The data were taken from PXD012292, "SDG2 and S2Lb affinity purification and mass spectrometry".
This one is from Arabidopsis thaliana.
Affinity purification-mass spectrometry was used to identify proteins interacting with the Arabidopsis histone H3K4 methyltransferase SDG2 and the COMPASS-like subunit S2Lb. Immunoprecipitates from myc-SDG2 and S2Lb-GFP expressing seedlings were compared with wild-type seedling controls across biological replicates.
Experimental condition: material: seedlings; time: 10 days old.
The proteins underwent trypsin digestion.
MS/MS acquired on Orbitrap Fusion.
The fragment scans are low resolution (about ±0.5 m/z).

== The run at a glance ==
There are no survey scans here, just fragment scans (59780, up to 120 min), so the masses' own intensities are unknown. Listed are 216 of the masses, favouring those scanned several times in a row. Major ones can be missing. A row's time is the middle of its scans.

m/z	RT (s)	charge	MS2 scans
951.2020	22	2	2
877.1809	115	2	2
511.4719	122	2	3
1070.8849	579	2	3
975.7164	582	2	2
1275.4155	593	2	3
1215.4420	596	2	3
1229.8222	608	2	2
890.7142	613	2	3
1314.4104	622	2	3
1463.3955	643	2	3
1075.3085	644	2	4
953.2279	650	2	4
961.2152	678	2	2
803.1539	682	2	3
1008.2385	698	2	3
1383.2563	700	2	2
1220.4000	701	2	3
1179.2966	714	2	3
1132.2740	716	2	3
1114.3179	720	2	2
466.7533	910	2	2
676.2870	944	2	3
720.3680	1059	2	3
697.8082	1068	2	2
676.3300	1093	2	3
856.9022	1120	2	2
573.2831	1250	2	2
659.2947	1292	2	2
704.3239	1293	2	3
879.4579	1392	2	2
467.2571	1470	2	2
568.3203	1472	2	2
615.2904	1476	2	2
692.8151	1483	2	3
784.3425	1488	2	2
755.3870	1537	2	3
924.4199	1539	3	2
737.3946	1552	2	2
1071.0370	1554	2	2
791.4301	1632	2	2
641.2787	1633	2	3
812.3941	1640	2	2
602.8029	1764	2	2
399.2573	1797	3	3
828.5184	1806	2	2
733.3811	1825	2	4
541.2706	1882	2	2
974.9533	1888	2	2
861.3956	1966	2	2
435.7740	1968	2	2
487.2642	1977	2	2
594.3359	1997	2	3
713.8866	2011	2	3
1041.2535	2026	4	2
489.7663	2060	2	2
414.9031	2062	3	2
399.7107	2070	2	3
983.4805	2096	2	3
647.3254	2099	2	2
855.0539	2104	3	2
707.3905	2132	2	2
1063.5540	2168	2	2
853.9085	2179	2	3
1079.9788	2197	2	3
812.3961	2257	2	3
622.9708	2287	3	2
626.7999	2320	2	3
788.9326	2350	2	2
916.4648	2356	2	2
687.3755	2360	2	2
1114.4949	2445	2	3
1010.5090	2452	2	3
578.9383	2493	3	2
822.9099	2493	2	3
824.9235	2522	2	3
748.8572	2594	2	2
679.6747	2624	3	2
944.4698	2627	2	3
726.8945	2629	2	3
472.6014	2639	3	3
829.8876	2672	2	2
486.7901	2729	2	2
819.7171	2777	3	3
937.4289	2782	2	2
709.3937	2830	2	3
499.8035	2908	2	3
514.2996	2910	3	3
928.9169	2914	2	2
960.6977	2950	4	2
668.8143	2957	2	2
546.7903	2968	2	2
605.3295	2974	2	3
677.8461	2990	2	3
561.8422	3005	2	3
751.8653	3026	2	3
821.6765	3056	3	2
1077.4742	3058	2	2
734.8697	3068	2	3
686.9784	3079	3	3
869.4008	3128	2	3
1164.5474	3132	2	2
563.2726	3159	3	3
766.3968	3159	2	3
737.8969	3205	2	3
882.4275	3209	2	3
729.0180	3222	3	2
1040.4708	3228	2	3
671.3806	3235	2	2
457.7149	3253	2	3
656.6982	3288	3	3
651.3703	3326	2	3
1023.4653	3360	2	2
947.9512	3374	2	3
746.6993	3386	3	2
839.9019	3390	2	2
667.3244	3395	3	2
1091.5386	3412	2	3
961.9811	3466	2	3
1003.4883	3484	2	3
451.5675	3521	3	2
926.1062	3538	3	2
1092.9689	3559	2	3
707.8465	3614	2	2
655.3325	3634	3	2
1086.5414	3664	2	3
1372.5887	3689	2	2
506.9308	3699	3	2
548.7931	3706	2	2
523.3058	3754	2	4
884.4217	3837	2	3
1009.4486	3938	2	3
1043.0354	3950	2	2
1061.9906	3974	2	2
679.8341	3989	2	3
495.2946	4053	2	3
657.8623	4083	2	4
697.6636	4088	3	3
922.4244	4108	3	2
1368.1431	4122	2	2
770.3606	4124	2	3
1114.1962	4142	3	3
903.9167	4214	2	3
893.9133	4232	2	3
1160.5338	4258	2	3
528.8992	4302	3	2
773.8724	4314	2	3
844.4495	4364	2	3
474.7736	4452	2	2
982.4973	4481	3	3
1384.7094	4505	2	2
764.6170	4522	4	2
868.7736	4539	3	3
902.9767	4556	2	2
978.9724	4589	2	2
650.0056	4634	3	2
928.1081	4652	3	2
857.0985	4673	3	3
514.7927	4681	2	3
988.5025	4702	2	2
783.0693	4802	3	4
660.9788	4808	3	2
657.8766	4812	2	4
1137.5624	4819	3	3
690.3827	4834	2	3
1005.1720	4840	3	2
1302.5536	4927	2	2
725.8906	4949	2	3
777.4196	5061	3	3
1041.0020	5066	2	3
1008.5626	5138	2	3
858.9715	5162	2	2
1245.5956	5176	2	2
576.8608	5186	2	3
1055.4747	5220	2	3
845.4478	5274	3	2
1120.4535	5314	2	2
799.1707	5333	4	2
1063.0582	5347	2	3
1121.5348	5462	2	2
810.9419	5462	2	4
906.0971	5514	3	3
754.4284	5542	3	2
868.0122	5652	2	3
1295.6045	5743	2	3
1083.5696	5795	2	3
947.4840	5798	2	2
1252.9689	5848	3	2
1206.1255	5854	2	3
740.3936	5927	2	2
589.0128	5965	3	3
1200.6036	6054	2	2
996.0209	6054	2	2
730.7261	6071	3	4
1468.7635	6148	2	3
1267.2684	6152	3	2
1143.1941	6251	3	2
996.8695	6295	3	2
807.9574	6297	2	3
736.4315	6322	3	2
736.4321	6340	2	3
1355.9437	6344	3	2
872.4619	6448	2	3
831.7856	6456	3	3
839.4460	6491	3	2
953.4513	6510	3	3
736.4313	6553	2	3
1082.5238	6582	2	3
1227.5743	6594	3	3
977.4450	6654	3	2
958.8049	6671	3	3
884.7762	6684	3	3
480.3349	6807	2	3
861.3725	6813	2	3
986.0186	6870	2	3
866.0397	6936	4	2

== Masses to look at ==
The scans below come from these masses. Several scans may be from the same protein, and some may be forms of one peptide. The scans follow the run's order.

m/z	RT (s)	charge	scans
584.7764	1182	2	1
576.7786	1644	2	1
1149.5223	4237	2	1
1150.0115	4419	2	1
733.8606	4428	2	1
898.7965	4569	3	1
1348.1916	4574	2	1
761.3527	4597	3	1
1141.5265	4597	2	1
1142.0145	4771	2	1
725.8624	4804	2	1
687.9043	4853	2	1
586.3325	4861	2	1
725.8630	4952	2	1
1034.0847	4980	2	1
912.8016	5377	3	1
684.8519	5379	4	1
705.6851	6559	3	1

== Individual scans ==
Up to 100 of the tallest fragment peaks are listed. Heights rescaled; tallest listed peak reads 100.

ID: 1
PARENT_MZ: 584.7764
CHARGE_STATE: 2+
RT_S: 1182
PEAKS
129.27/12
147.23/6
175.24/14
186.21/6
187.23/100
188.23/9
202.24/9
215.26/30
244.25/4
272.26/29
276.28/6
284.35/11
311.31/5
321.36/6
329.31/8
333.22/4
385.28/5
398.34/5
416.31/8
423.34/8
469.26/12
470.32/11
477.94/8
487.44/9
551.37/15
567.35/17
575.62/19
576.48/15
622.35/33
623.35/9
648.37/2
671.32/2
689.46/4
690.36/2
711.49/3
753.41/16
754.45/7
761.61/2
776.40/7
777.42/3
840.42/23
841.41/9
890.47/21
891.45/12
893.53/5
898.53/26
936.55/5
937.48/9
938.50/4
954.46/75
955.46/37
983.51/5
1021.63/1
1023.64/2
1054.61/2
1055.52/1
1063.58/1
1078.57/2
Leading candidate: TINSMAQM(ox)TR (99%)
Explained peaks: {"y1": 175.24, "a2": 187.23, "b2": 215.26, "y2": 276.28, "b3-H2O": 311.31, "b3": 329.31, "b4-H2O": 398.34, "b4": 416.31, "y3": 423.34, "y8(2+)": 477.94, "y4": 551.37, "y5": 622.35, "y5+i": 623.35, "y6": 753.41, "y6+i": 754.45, "y7": 840.42, "y7+i": 841.41, "b8": 893.53, "y8-H2O": 936.55, "y8-NH3": 937.48, "y8-NH3+i": 938.50, "y8": 954.46, "y8+i": 955.46}

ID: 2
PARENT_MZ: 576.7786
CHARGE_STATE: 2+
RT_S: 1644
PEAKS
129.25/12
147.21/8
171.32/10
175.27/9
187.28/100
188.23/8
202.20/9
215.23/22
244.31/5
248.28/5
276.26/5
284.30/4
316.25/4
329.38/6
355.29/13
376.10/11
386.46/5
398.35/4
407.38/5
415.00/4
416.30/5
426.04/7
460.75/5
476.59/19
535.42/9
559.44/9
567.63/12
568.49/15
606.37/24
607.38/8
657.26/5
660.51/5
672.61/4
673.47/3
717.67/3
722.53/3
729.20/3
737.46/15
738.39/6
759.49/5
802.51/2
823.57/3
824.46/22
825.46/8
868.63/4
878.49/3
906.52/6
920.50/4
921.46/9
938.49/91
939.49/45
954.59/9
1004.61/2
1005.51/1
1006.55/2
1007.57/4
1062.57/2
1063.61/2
Relative to scan 1, the neutral mass is about 16.00 Da lighter. Recurring here: that scan's b2, b3, b4, y1 and y2. Shifted by that mass: that scan's y3 to 407.38, y4 to 535.42, y5 to 606.37, y6 to 737.46, y7 to 824.46.
Leading candidate: TINSMAQMTR (99%)
Explained peaks: {"y1": 175.27, "a2": 187.28, "b2": 215.23, "y2": 276.26, "b3": 329.38, "b4-H2O": 398.35, "y3": 407.38, "b4": 416.30, "y4": 535.42, "p-H2O(2+)": 567.63, "y5": 606.37, "y5+i": 607.38, "y6": 737.46, "y6+i": 738.39, "y7": 824.46, "y7+i": 825.46, "y8-H2O": 920.50, "y8-NH3": 921.46, "y8": 938.49, "y8+i": 939.49}

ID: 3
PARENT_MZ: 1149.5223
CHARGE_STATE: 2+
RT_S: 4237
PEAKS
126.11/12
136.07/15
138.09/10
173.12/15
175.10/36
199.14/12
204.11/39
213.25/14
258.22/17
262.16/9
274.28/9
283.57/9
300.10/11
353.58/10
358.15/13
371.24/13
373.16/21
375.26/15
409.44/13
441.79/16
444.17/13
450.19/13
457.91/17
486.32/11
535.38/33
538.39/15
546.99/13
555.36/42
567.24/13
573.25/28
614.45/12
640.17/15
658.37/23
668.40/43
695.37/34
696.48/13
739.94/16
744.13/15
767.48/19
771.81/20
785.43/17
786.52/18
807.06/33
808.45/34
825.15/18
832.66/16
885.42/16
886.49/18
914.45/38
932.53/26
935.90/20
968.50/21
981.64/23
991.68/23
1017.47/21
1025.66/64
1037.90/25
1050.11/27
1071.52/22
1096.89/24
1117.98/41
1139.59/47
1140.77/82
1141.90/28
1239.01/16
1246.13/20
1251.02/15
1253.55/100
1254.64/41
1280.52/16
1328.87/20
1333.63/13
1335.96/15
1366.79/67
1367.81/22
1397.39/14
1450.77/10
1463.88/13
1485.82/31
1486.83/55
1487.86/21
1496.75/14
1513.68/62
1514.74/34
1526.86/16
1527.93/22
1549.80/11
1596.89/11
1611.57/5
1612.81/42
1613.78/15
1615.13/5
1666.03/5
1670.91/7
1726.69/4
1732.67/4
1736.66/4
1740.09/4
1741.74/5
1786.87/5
Leading candidate: SIGAEDIVM(ox)LNNGC(cam)LC(cam)C(cam)TVR (99%)
Explained peaks: {"a2": 173.12, "y1": 175.10, "b3": 258.22, "y2": 274.28, "y3": 375.26, "y4": 535.38, "b6-H2O": 555.36, "b6": 573.25, "a7": 658.37, "b7-H2O": 668.40, "y5": 695.37, "y5+i": 696.48, "b8-H2O": 767.48, "b8": 785.43, "y13(2+)": 807.06, "y6": 808.45, "b9-H2O": 914.45, "b9": 932.53, "y7": 968.50, "y8": 1025.66, "y9": 1139.59, "p-H2O(2+)": 1140.77, "y10": 1253.55, "y10+i": 1254.64, "y11": 1366.79, "y11+i": 1367.81, "y12": 1513.68, "y12+i": 1514.74, "y13": 1612.81, "y13+i": 1613.78}

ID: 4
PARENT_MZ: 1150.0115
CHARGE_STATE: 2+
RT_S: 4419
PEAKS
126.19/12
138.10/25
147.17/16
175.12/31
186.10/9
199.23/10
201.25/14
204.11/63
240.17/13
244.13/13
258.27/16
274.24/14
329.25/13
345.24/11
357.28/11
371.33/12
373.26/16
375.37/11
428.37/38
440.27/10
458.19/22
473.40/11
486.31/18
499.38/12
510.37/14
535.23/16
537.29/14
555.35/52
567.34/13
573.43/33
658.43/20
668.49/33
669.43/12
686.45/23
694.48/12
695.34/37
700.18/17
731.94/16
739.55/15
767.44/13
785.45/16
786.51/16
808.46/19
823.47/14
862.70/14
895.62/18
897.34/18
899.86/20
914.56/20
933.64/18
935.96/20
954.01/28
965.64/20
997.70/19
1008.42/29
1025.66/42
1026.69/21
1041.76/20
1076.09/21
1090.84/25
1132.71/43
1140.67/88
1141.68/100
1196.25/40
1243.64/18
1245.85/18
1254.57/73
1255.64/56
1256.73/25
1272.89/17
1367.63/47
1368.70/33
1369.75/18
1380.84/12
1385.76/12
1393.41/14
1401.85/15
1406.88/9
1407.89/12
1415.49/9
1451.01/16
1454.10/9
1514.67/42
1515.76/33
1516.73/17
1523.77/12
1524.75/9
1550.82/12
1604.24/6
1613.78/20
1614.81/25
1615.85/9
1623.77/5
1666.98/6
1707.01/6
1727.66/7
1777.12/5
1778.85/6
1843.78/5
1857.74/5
Compared with scan 3, this peptide measures about 0.98 Da heavier. Shared peaks include scan 3's b8, y1, y2, y3, y4, y5, y6 and y8.
Leading candidate: SIGAEDIVM(ox)LNN(deam)GC(cam)LC(cam)C(cam)TVR (98%)
Explained peaks: {"y1": 175.12, "b2": 201.25, "b3-H2O": 240.17, "b3": 258.27, "y2": 274.24, "b4": 329.25, "y3-H2O": 357.28, "y3": 375.37, "b5-H2O": 440.27, "b5": 458.19, "y4": 535.23, "b6-H2O": 555.35, "b6": 573.43, "a7": 658.43, "b7-H2O": 668.49, "b7-H2O+i": 669.43, "b7": 686.45, "y5": 695.34, "b8-H2O": 767.44, "b8": 785.45, "y6": 808.46, "b9-H2O": 914.56, "y8-NH3": 1008.42, "y8": 1025.66, "y8+i": 1026.69, "y9": 1140.67, "y10": 1254.57, "y10+i": 1255.64, "y11": 1367.63, "y11+i": 1368.70, "y12": 1514.67, "y12+i": 1515.76, "y13": 1613.78, "y13+i": 1614.81}

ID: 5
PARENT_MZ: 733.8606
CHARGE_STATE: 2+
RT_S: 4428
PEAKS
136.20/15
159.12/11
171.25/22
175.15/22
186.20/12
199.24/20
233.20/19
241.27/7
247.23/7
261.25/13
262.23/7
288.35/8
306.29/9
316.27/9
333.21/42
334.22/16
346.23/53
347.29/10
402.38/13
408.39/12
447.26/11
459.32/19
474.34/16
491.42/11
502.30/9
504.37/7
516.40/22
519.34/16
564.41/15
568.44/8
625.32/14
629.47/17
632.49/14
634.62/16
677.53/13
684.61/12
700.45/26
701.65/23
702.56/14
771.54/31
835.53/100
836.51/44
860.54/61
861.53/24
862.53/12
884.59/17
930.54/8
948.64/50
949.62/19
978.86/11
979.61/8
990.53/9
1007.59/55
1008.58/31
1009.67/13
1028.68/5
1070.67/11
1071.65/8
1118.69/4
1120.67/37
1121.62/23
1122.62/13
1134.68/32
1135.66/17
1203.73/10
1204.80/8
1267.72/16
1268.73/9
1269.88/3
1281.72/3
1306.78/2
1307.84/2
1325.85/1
Leading candidate: ANM(ox)WLGTLLM(ox)ER (99%)
Explained peaks: {"imm. W": 159.12, "y1": 175.15, "b2": 186.20, "b3-NH3": 316.27, "b3": 333.21, "b4-NH3": 502.30, "b4": 519.34, "y4": 564.41, "b5 or y10-H2O(2+)": 632.49, "y5": 677.53, "y7": 835.53, "y7+i": 836.51, "y8-H2O": 930.54, "y8": 948.64, "y8+i": 949.62, "y9": 1134.68, "y9+i": 1135.66, "y10": 1281.72}

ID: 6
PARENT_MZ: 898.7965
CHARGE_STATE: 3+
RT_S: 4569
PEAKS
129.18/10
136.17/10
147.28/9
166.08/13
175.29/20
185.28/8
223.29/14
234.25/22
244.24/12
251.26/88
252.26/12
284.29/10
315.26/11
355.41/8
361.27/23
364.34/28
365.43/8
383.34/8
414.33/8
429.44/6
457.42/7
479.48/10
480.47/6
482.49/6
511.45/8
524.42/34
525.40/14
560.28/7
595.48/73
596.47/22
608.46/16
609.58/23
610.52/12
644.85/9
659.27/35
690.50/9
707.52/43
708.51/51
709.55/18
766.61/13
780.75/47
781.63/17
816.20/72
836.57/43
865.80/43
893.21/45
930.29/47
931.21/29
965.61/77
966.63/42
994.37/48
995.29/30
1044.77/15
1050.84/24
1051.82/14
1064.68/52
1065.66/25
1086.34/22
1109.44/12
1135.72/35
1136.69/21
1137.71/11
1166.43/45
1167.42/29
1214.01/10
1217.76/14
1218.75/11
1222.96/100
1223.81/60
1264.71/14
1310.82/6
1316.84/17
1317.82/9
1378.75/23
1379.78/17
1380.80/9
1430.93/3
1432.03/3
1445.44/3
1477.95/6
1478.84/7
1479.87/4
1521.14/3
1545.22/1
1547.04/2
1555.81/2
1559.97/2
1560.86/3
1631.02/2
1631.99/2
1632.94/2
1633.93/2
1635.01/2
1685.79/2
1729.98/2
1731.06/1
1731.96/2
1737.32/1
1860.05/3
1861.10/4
Leading candidate: LHLDEVKPEGVVNEAVEQIAYADR (99%)
Explained peaks: {"imm. Y": 136.17, "y1": 175.29, "a2": 223.29, "b2-NH3": 234.25, "b2": 251.26, "y3": 361.27, "b3": 364.34, "b3+i": 365.43, "b4": 479.48, "y4": 524.42, "y4+i": 525.40, "y5": 595.48, "y5+i": 596.47, "b5": 608.46, "b11(2+)": 609.58, "b12(2+)": 659.27, "b6": 707.52, "y6": 708.51, "y6+i": 709.55, "b14(2+)": 780.75, "b15(2+)": 816.20, "y7": 836.57, "b16(2+)": 865.80, "p-H2O(3+)": 893.21, "b17(2+)": 930.29, "y8": 965.61, "y8+i": 966.63, "b18(2+)": 994.37, "b19(2+)": 1050.84, "y9": 1064.68, "y9+i": 1065.66, "b20(2+)": 1086.34, "y10": 1135.72, "y10+i": 1136.69, "y21(2+)": 1166.43, "b11": 1217.76, "b11+i": 1218.75, "y22(2+)": 1222.96, "y11": 1264.71, "b12": 1316.84, "b12+i": 1317.82, "y12": 1378.75, "y12+i": 1379.78, "b13": 1430.93, "b13+i": 1432.03, "y13": 1477.95, "b14": 1559.97, "b15": 1631.02, "b15+i": 1631.99, "y15": 1633.93, "b16": 1729.98, "b16+i": 1731.06, "y17": 1860.05, "y17+i": 1861.10}

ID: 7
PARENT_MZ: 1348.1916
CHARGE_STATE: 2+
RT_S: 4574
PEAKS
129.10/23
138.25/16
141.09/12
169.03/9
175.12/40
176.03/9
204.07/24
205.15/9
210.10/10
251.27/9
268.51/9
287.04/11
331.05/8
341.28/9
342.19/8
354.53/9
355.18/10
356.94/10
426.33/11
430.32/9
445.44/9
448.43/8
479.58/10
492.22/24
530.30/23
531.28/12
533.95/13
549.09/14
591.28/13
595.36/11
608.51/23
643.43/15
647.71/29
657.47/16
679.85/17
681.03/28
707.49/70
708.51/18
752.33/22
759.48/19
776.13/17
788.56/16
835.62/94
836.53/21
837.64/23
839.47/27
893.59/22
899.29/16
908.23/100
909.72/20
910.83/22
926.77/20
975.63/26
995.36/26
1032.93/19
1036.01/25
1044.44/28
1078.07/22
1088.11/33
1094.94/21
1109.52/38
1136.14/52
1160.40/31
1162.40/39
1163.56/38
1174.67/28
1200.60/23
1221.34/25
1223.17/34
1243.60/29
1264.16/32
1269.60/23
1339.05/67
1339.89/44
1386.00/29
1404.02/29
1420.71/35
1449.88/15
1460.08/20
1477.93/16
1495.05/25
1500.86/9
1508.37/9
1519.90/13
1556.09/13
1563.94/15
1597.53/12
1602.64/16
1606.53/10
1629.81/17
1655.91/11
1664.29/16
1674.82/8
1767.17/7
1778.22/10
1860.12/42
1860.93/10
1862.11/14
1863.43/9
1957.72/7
Leading candidate: LHLDEVKPEGVVNEAVEQIAYADR picked at isotope +1 (95%)
Explained peaks: {"y1": 175.12, "b2": 251.27, "b4": 479.58, "y5": 595.36, "b5": 608.51, "b6": 707.49, "b7": 835.62, "y19(2+) or b9-NH3": 1044.44, "b11-NH3": 1200.60, "p-H2O(2+)": 1339.05, "y13": 1477.93, "y17": 1860.12, "y17+i": 1860.93}

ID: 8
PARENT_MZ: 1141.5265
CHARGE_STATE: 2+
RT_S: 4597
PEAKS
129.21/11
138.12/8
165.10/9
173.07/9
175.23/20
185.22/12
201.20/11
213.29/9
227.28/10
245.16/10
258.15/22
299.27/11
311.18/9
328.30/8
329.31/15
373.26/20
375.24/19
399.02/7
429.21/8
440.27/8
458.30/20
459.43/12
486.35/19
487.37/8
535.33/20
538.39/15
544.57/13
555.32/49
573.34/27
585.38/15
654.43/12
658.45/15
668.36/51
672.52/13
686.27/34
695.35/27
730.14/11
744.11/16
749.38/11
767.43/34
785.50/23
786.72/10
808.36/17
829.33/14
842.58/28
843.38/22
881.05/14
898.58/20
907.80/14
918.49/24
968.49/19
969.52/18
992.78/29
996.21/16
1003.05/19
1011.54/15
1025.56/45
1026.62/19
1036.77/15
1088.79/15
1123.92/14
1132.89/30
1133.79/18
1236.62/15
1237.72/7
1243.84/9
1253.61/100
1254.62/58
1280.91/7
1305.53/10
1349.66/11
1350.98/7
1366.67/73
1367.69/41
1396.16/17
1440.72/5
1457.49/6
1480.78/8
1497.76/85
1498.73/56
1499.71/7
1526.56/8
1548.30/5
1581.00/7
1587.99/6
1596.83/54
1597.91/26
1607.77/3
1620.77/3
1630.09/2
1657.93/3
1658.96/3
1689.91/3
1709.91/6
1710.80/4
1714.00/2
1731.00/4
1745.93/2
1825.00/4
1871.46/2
Against scan 3, this peptide measures about 15.99 Da lighter. The peaks in common include that scan's y3, y4, y5, y6, y7, y8, y10 and y11. Shifted by that mass: scan 3's y12 to 1497.76, y13 to 1596.83.
Leading candidate: SIGAEDIVMLNNGC(cam)LC(cam)C(cam)TVR (99%)
Explained peaks: {"a2": 173.07, "y1": 175.23, "b2": 201.20, "b3": 258.15, "b4-H2O": 311.18, "b4": 329.31, "y3": 375.24, "b5-H2O": 440.27, "b5": 458.30, "y4": 535.33, "b6-H2O": 555.32, "b6": 573.34, "a7": 658.45, "b7-H2O": 668.36, "b7": 686.27, "y5": 695.35, "y12(2+)": 749.38, "b8-H2O": 767.43, "b8": 785.50, "y6": 808.36, "b9-H2O": 898.58, "y7": 968.49, "b10-H2O": 1011.54, "y8": 1025.56, "y8+i": 1026.62, "p-H2O(2+)": 1132.89, "y10-NH3": 1236.62, "y10-NH3+i": 1237.72, "y10": 1253.61, "y10+i": 1254.62, "y11-NH3": 1349.66, "y11": 1366.67, "y11+i": 1367.69, "y12-NH3": 1480.78, "y12": 1497.76, "y12+i": 1498.73, "b15": 1587.99, "y13": 1596.83, "y13+i": 1597.91, "y14": 1709.91, "y14+i": 1710.80, "y15": 1825.00}

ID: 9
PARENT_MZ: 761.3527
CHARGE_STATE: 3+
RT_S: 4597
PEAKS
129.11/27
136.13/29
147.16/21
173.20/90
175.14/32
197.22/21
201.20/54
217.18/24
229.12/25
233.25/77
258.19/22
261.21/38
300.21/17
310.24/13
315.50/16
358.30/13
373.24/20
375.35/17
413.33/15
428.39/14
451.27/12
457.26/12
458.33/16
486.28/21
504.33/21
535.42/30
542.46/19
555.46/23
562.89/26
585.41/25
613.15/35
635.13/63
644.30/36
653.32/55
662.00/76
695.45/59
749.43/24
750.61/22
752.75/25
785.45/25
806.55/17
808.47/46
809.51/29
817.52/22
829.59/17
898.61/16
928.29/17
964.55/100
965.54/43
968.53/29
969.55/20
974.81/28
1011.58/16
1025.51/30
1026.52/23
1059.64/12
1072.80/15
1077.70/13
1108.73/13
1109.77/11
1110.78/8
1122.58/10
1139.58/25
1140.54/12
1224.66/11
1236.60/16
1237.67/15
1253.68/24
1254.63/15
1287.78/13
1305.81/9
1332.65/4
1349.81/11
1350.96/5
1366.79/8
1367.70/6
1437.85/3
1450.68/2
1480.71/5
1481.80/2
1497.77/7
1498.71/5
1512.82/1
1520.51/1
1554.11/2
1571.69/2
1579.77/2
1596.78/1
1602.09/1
Same neutral mass as scan 8, at another charge and at about the same time. Recurring here: scan 8's y6, y7, y8, y10, y11, y12, y12(2+) and y13.
Leading candidate: SIGAEDIVMLNNGC(cam)LC(cam)C(cam)TVR (99%)
Explained peaks: {"a2": 173.20, "y1": 175.14, "b2": 201.20, "b3": 258.19, "y3-NH3": 358.30, "y3": 375.35, "b5": 458.33, "y4": 535.42, "y5": 695.45, "y12(2+)": 749.43, "b8": 785.45, "y6": 808.47, "y6+i": 809.51, "b9-H2O": 898.61, "y7": 968.53, "y7+i": 969.55, "b10-H2O": 1011.58, "y8": 1025.51, "y8+i": 1026.52, "y9-NH3": 1122.58, "y9": 1139.58, "y9+i": 1140.54, "y10-NH3": 1236.60, "y10-NH3+i": 1237.67, "y10": 1253.68, "y10+i": 1254.63, "y11": 1366.79, "y11+i": 1367.70, "y12-NH3": 1480.71, "y12-NH3+i": 1481.80, "y12": 1497.77, "y12+i": 1498.71, "y13": 1596.78}

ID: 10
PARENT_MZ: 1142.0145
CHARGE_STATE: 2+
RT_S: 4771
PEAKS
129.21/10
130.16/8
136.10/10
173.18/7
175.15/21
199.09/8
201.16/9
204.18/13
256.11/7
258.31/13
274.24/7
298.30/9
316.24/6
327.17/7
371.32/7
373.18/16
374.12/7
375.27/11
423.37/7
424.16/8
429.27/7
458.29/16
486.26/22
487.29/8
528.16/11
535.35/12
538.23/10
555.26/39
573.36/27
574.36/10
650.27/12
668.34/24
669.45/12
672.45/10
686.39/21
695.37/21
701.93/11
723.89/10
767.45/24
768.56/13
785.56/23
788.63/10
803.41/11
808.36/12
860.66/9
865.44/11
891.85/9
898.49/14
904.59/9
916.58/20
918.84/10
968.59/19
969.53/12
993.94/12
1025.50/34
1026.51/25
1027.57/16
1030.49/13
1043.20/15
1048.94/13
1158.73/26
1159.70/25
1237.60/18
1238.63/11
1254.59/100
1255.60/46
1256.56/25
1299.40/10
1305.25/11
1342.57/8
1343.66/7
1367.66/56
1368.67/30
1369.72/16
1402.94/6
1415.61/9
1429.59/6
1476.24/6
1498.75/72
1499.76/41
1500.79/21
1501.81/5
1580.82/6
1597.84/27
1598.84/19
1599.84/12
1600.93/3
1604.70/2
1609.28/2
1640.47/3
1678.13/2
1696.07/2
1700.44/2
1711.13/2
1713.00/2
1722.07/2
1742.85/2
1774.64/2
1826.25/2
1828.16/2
Relative to scan 8, the neutral mass is about 0.98 Da heavier. Recurring here: scan 8's b8, y1, y3, y4, y5, y6, y7 and y8.
Leading candidate: SIGAEDIVMLNN(deam)GC(cam)LC(cam)C(cam)TVR (90%); alternatively SIGAEDIVMLN(deam)NGC(cam)LC(cam)C(cam)TVR (10%)
Too few site-determining ions to place the modification firmly.
Explained peaks (best match): {"a2": 173.18, "y1": 175.15, "b2": 201.16, "b3": 258.31, "y2": 274.24, "y3": 375.27, "b5": 458.29, "y4": 535.35, "b6-H2O": 555.26, "b6": 573.36, "b6+i": 574.36, "b7-H2O": 668.34, "b7-H2O+i": 669.45, "b7": 686.39, "y5": 695.37, "b8-H2O": 767.45, "b8-H2O+i": 768.56, "b8": 785.56, "y6": 808.36, "b9-H2O": 898.49, "b9": 916.58, "y7": 968.59, "y7+i": 969.53, "y8": 1025.50, "y8+i": 1026.51, "y10-NH3": 1237.60, "y10-NH3+i": 1238.63, "y10": 1254.59, "y10+i": 1255.60, "y11": 1367.66, "y11+i": 1368.67, "y12": 1498.75, "y12+i": 1499.76, "y13-NH3": 1580.82, "y13": 1597.84, "y13+i": 1598.84}

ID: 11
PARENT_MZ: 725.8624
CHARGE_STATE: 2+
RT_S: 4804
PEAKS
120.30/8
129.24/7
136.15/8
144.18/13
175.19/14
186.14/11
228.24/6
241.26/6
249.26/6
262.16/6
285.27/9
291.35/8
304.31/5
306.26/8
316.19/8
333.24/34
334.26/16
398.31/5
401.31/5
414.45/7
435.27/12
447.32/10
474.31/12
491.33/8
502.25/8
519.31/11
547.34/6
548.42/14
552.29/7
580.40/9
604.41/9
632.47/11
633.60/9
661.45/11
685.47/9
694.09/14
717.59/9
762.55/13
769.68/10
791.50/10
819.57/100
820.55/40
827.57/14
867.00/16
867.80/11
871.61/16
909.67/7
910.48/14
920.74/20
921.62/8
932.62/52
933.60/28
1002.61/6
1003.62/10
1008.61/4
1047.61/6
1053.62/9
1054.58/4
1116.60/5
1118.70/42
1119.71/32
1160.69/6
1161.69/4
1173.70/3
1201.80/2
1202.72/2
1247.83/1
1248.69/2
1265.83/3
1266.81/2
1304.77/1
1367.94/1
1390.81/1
Compared with scan 5, the neutral mass is about 16.00 Da lighter. Recurring here: that scan's b2, b3, b4 and y1. Moved by the same mass: that scan's y4 to 548.42, y5 to 661.45, y7 to 819.57, y8 to 932.62, y9 to 1118.70.
Leading candidate: ANM(ox)WLGTLLMER (99%)
Explained peaks: {"y1": 175.19, "b2": 186.14, "y2": 304.31, "b3-NH3": 316.19, "b3": 333.24, "y7-H2O(2+)": 401.31, "y3": 435.27, "a4": 491.33, "b4-NH3": 502.25, "b4": 519.31, "y4": 548.42, "a5": 604.41, "b5": 632.47, "y5": 661.45, "y6": 762.55, "y7": 819.57, "y7+i": 820.55, "y8": 932.62, "y8+i": 933.60, "y9": 1118.70, "y9+i": 1119.71, "y10": 1265.83, "y10+i": 1266.81}

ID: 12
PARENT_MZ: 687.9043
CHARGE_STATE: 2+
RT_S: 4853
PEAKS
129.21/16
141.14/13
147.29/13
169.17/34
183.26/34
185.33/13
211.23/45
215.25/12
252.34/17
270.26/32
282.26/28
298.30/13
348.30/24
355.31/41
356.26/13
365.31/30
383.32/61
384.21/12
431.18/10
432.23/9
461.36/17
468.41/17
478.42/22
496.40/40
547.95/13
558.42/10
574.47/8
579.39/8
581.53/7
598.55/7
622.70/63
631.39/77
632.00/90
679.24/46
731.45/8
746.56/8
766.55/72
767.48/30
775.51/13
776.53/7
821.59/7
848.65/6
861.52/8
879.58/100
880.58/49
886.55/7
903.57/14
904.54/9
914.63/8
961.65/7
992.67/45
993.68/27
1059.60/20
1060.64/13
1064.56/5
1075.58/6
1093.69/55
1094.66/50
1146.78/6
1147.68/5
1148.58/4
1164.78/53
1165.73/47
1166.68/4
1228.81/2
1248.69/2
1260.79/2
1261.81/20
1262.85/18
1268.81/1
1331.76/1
Leading candidate: IPATIITGFLGSGK (99%)
Explained peaks: {"y1-H2O": 129.21, "y1": 147.29, "a2": 183.26, "b2": 211.23, "b3": 282.26, "y4": 348.30, "a4": 355.31, "b4-H2O": 365.31, "b4": 383.32, "b4+i": 384.21, "y5": 461.36, "a5": 468.41, "b5-H2O": 478.42, "b5": 496.40, "a6": 581.53, "y13(2+)": 631.39, "p-H2O(2+)": 679.24, "y8": 766.55, "y9-H2O": 861.52, "y9": 879.58, "y9+i": 880.58, "a9": 886.55, "b9": 914.63, "y10": 992.67, "y10+i": 993.68, "y11-H2O": 1075.58, "y11": 1093.69, "y12-H2O": 1146.78, "y12": 1164.78, "y12+i": 1165.73, "b13": 1228.81, "y13": 1261.81, "y13+i": 1262.85}

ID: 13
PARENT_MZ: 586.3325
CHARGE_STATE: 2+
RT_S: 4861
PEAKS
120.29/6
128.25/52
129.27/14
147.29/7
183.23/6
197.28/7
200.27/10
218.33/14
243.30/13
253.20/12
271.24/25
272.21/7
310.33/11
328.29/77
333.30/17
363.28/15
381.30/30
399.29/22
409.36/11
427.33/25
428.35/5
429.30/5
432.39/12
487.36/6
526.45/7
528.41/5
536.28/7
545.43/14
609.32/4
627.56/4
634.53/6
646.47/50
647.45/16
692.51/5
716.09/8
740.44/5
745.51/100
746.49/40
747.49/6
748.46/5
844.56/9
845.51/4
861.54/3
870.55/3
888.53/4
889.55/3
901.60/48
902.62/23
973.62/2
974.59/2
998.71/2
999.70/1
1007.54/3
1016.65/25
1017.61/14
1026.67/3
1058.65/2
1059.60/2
Leading candidate: (ac)-LDGVVTLVDAK (80%)
Explained peaks: {"a1": 128.25, "y1": 147.29, "y2-H2O": 200.27, "y2": 218.33, "a2": 243.30, "b2-H2O": 253.20, "b2": 271.24, "b3-H2O": 310.33, "b3": 328.29, "y3": 333.30, "a4": 399.29, "b4-H2O": 409.36, "b4": 427.33, "b4+i": 428.35, "y4": 432.39, "b5": 526.45, "y5-NH3": 528.41, "y5": 545.43, "b6": 627.56, "y6": 646.47, "y6+i": 647.45, "b7": 740.44, "y7": 745.51, "y7+i": 746.49, "y8": 844.56, "y8+i": 845.51, "y9": 901.60, "y9+i": 902.62, "y10-H2O": 998.71, "b10-H2O": 1007.54, "y10": 1016.65, "y10+i": 1017.61}

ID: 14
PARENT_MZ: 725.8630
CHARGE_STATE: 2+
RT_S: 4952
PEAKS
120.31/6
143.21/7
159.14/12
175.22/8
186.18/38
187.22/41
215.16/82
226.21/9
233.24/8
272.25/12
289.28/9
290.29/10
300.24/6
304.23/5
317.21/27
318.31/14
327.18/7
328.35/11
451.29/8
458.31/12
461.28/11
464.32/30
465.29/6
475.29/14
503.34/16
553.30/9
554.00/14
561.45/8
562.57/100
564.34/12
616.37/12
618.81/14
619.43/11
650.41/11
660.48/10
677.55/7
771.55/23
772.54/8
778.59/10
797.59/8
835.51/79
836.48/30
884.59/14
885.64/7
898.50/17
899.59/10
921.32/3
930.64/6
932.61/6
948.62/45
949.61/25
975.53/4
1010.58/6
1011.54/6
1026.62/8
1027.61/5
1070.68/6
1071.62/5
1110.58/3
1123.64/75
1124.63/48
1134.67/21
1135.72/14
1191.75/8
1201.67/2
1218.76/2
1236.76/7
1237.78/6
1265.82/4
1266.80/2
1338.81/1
Same precursor as scan 11, but 2 min later. A modification may sit on another residue here, which would move the fragments between the two sites. Recurring here: scan 11's b2, y1, y2 and y10.
Leading candidate: ANMWLGTLLM(ox)ER (99%)
Explained peaks: {"imm. W": 159.14, "y1": 175.22, "b2": 186.18, "a3": 289.28, "b3-NH3": 300.24, "y2": 304.23, "b3": 317.21, "y3": 451.29, "a4": 475.29, "b4": 503.34, "y4": 564.34, "b5": 616.37, "y5-NH3": 660.48, "y5": 677.55, "y6": 778.59, "y7": 835.51, "y7+i": 836.48, "y8-H2O": 930.64, "y8": 948.62, "y8+i": 949.61, "y9": 1134.67, "y9+i": 1135.72, "y10": 1265.82, "y10+i": 1266.80}

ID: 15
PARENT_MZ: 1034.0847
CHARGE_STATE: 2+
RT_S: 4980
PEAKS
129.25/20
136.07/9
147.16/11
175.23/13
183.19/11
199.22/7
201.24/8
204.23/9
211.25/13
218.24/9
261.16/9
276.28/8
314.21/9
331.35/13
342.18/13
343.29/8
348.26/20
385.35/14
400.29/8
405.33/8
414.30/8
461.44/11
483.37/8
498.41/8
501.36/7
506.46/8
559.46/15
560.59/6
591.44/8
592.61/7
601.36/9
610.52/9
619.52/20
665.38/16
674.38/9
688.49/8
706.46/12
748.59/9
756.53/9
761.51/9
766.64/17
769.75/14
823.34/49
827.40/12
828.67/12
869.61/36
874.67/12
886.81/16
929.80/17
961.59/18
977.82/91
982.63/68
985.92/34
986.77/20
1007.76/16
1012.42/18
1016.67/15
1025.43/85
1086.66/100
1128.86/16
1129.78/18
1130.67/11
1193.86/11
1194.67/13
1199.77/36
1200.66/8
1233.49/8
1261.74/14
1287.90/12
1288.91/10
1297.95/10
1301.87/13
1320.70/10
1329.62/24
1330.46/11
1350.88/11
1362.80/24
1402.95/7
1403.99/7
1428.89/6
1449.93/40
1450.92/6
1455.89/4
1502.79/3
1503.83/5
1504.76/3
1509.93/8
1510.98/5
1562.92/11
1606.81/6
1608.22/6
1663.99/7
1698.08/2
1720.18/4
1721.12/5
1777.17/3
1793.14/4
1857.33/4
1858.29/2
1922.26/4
Relative to scan 12, the neutral mass is about 692.36 Da heavier. Shared peaks include that scan's b2, y1, y4, y5, y8 and y13. Shifted by that mass, divided by the ion's charge: that scan's b9 to 1606.81 (b15 here), y13(2+) to 977.82 (y19(2+) here).
Leading candidate: IPPDNRIPATIITGFLGSGK (99%)
Explained peaks: {"y1-H2O": 129.25, "y1": 147.16, "a2": 183.19, "y2": 204.23, "b2": 211.25, "y4": 348.26, "b4-H2O": 405.33, "y5": 461.44, "y6-NH3": 591.44, "y7": 665.38, "y8": 766.64, "y16(2+)": 823.34, "y19(2+)": 977.82, "p-H2O(2+)": 1025.43, "y13": 1261.74, "b12": 1301.87, "b13": 1402.95, "b15": 1606.81, "b16": 1720.18, "b16+i": 1721.12, "b17": 1777.17}

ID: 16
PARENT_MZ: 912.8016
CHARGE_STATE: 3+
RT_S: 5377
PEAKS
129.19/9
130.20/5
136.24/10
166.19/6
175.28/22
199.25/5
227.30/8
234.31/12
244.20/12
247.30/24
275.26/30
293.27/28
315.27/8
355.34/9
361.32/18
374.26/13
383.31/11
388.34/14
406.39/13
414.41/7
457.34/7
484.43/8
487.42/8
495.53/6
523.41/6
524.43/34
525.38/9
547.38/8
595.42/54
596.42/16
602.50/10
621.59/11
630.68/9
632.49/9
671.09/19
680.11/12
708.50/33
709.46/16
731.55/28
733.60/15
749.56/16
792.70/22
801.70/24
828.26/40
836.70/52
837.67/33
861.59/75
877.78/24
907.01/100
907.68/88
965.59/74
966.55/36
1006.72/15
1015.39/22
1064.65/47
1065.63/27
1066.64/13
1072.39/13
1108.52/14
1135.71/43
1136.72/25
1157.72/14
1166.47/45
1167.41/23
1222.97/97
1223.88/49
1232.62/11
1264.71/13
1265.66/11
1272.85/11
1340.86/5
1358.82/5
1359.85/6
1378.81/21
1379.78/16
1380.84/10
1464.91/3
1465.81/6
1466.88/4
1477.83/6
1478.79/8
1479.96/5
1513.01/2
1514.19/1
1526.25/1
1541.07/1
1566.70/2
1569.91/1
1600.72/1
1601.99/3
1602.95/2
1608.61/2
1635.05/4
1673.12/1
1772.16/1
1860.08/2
Leading candidate: (ac)-LHLDEVKPEGVVNEAVEQIAYADR (45%)
Explained peaks: {"imm. Y": 136.24, "y1": 175.28, "b2-H2O": 275.26, "b2": 293.27, "y3": 361.32, "b3-H2O": 388.34, "b3": 406.39, "y4": 524.43, "y4+i": 525.38, "y5": 595.42, "y5+i": 596.42, "b11(2+)": 630.68, "b5-H2O": 632.49, "b12-H2O(2+)": 671.09, "b12(2+)": 680.11, "y6": 708.50, "y6+i": 709.46, "b6": 749.56, "b14-H2O(2+)": 792.70, "b14(2+)": 801.70, "b15-H2O(2+)": 828.26, "y7": 836.70, "y7+i": 837.67, "y23(3+)": 861.59, "b16-H2O(2+) or b7": 877.78, "p-H2O(3+)": 907.01, "y8": 965.59, "y8+i": 966.55, "b18(2+)": 1015.39, "y9": 1064.65, "y9+i": 1065.63, "y20(2+)": 1108.52, "y10": 1135.71, "y10+i": 1136.72, "y21(2+)": 1166.47, "y22(2+)": 1222.97, "y11": 1264.71, "y11+i": 1265.66, "b23-H2O(2+)": 1272.85, "b12-H2O": 1340.86, "b12": 1358.82, "b12+i": 1359.85, "y12": 1378.81, "y12+i": 1379.78, "y13": 1477.83, "b14": 1601.99, "b14+i": 1602.95, "b15": 1673.12, "b16": 1772.16, "y17": 1860.08}

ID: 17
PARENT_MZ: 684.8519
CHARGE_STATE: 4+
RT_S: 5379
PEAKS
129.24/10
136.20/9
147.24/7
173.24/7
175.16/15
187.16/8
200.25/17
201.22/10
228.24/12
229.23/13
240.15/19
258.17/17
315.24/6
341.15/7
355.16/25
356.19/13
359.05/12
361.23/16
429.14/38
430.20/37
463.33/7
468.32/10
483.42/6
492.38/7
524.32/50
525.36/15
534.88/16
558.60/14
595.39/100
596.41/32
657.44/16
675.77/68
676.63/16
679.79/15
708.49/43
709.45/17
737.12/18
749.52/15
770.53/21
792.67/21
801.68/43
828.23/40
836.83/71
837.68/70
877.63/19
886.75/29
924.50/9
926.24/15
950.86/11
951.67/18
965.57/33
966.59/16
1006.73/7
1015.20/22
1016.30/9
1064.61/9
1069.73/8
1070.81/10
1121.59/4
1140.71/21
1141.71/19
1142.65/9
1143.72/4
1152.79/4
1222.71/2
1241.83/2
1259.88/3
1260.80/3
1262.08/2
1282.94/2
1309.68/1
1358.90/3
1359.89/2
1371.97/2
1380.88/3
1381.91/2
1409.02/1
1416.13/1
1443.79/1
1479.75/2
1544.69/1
Relative to scan 6, the neutral mass is about 42.01 Da heavier. Recurring here: that scan's y1, y3, y4, y5, y6, y8, y9 and y22(2+). Shifted by that mass, divided by the ion's charge: that scan's b6 to 749.52, b11 to 1259.88, b12 to 1358.90, b14(2+) to 801.68, b15(2+) to 836.83.
Leading candidate: (ac)-LHLDEVKPEGVVNEAVEQIAYADR (55%)
Explained peaks: {"imm. Y": 136.20, "b2(2+)": 147.24, "y1": 175.16, "y3": 361.23, "y8(2+)": 483.42, "y4": 524.32, "y4+i": 525.36, "b14(3+)": 534.88, "b15(3+)": 558.60, "y5": 595.39, "y5+i": 596.41, "y6": 708.49, "y6+i": 709.45, "b13(2+)": 737.12, "b6": 749.52, "b14-H2O(2+)": 792.67, "b14(2+)": 801.68, "b15-H2O(2+)": 828.23, "b15(2+)": 836.83, "b7 or b16-H2O(2+)": 877.63, "b16(2+)": 886.75, "y8": 965.57, "y8+i": 966.59, "b18(2+)": 1015.20, "y9": 1064.61, "y22(2+)": 1222.71, "b11": 1259.88, "b11+i": 1260.80, "b12": 1358.90, "b12+i": 1359.89}

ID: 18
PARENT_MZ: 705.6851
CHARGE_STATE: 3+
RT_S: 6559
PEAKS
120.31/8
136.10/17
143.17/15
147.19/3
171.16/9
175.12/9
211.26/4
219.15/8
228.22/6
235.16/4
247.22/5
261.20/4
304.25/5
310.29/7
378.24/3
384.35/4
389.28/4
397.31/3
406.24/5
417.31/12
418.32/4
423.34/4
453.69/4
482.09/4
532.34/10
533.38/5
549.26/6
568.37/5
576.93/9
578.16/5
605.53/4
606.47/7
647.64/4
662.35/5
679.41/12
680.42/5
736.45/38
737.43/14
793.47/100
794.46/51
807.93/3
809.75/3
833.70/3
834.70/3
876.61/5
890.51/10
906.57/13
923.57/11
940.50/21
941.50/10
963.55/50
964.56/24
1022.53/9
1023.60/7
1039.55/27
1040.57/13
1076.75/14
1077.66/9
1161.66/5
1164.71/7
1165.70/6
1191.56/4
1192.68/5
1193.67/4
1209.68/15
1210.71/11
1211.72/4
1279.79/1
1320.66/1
Leading candidate: YGNVDLDYVLGIGGFDLER (99%)
Explained peaks: {"imm. Y": 136.10, "y1": 175.12, "y2": 304.25, "y7(2+)": 397.31, "a4": 406.24, "y3": 417.31, "y3+i": 418.32, "y4": 532.34, "b5": 549.26, "b10(2+)": 576.93, "b11(2+)": 605.53, "y5": 679.41, "y5+i": 680.42, "y6": 736.45, "y6+i": 737.43, "y7": 793.47, "y7+i": 794.46, "y8": 906.57, "b8": 940.50, "b8+i": 941.50, "y9": 963.55, "y9+i": 964.56, "b9-NH3": 1022.53, "b9-NH3+i": 1023.60, "b9": 1039.55, "b9+i": 1040.57, "y10": 1076.75, "y10+i": 1077.66, "b11-NH3": 1192.68, "b11-NH3+i": 1193.67, "b11": 1209.68, "b11+i": 1210.71}

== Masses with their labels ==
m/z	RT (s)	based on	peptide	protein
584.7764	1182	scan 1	TINSMAQM(ox)TR	CobW C-terminal domain-containing protein (A0A654ESB2)
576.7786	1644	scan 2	TINSMAQMTR	CobW C-terminal domain-containing protein (A0A654ESB2)
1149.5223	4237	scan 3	SIGAEDIVM(ox)LNNGC(cam)LC(cam)C(cam)TVR	CobW C-terminal domain-containing protein (A0A654ESB2)
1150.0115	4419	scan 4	SIGAEDIVM(ox)LNN(deam)GC(cam)LC(cam)C(cam)TVR	CobW C-terminal domain-containing protein (A0A654ESB2)
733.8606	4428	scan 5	ANM(ox)WLGTLLM(ox)ER	CobW C-terminal domain-containing protein (A0A654ESB2)
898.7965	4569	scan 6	LHLDEVKPEGVVNEAVEQIAYADR	CobW C-terminal domain-containing protein (A0A654ESB2)
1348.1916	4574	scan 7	LHLDEVKPEGVVNEAVEQIAYADR picked at isotope +1	CobW C-terminal domain-containing protein (A0A654ESB2)
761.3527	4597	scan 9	SIGAEDIVMLNNGC(cam)LC(cam)C(cam)TVR	CobW C-terminal domain-containing protein (A0A654ESB2)
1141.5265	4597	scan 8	SIGAEDIVMLNNGC(cam)LC(cam)C(cam)TVR	CobW C-terminal domain-containing protein (A0A654ESB2)
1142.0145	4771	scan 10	SIGAEDIVMLNN(deam)GC(cam)LC(cam)C(cam)TVR (site uncertain)	CobW C-terminal domain-containing protein (A0A654ESB2)
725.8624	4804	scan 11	ANM(ox)WLGTLLMER	CobW C-terminal domain-containing protein (A0A654ESB2)
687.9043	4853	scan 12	IPATIITGFLGSGK	CobW C-terminal domain-containing protein (A0A654ESB2)
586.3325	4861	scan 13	(ac)-LDGVVTLVDAK (uncertain)	CobW C-terminal domain-containing protein (A0A654ESB2), if the peptide is right
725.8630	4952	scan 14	ANMWLGTLLM(ox)ER	CobW C-terminal domain-containing protein (A0A654ESB2)
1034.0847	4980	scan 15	IPPDNRIPATIITGFLGSGK	CobW C-terminal domain-containing protein (A0A654ESB2)
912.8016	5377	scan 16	(ac)-LHLDEVKPEGVVNEAVEQIAYADR (only a guess)	CobW C-terminal domain-containing protein (A0A654ESB2), if the peptide is right
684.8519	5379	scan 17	(ac)-LHLDEVKPEGVVNEAVEQIAYADR (uncertain)	CobW C-terminal domain-containing protein (A0A654ESB2), if the peptide is right
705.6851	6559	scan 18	YGNVDLDYVLGIGGFDLER	CobW C-terminal domain-containing protein (A0A654ESB2)

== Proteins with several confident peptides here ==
- Scans 1, 2, 3, 4, 5, 6, 7, 8, 9, 10, 11, 12, 14, 15 and 18: 7 peptides of CobW C-terminal domain-containing protein (At1g80480, A0A654ESB2). These scans cover residues 83-102, 139-158, 222-245, 268-277, 280-298 and 365-376 of its 444 residues. Scans 13, 16 and 17 may belong here too.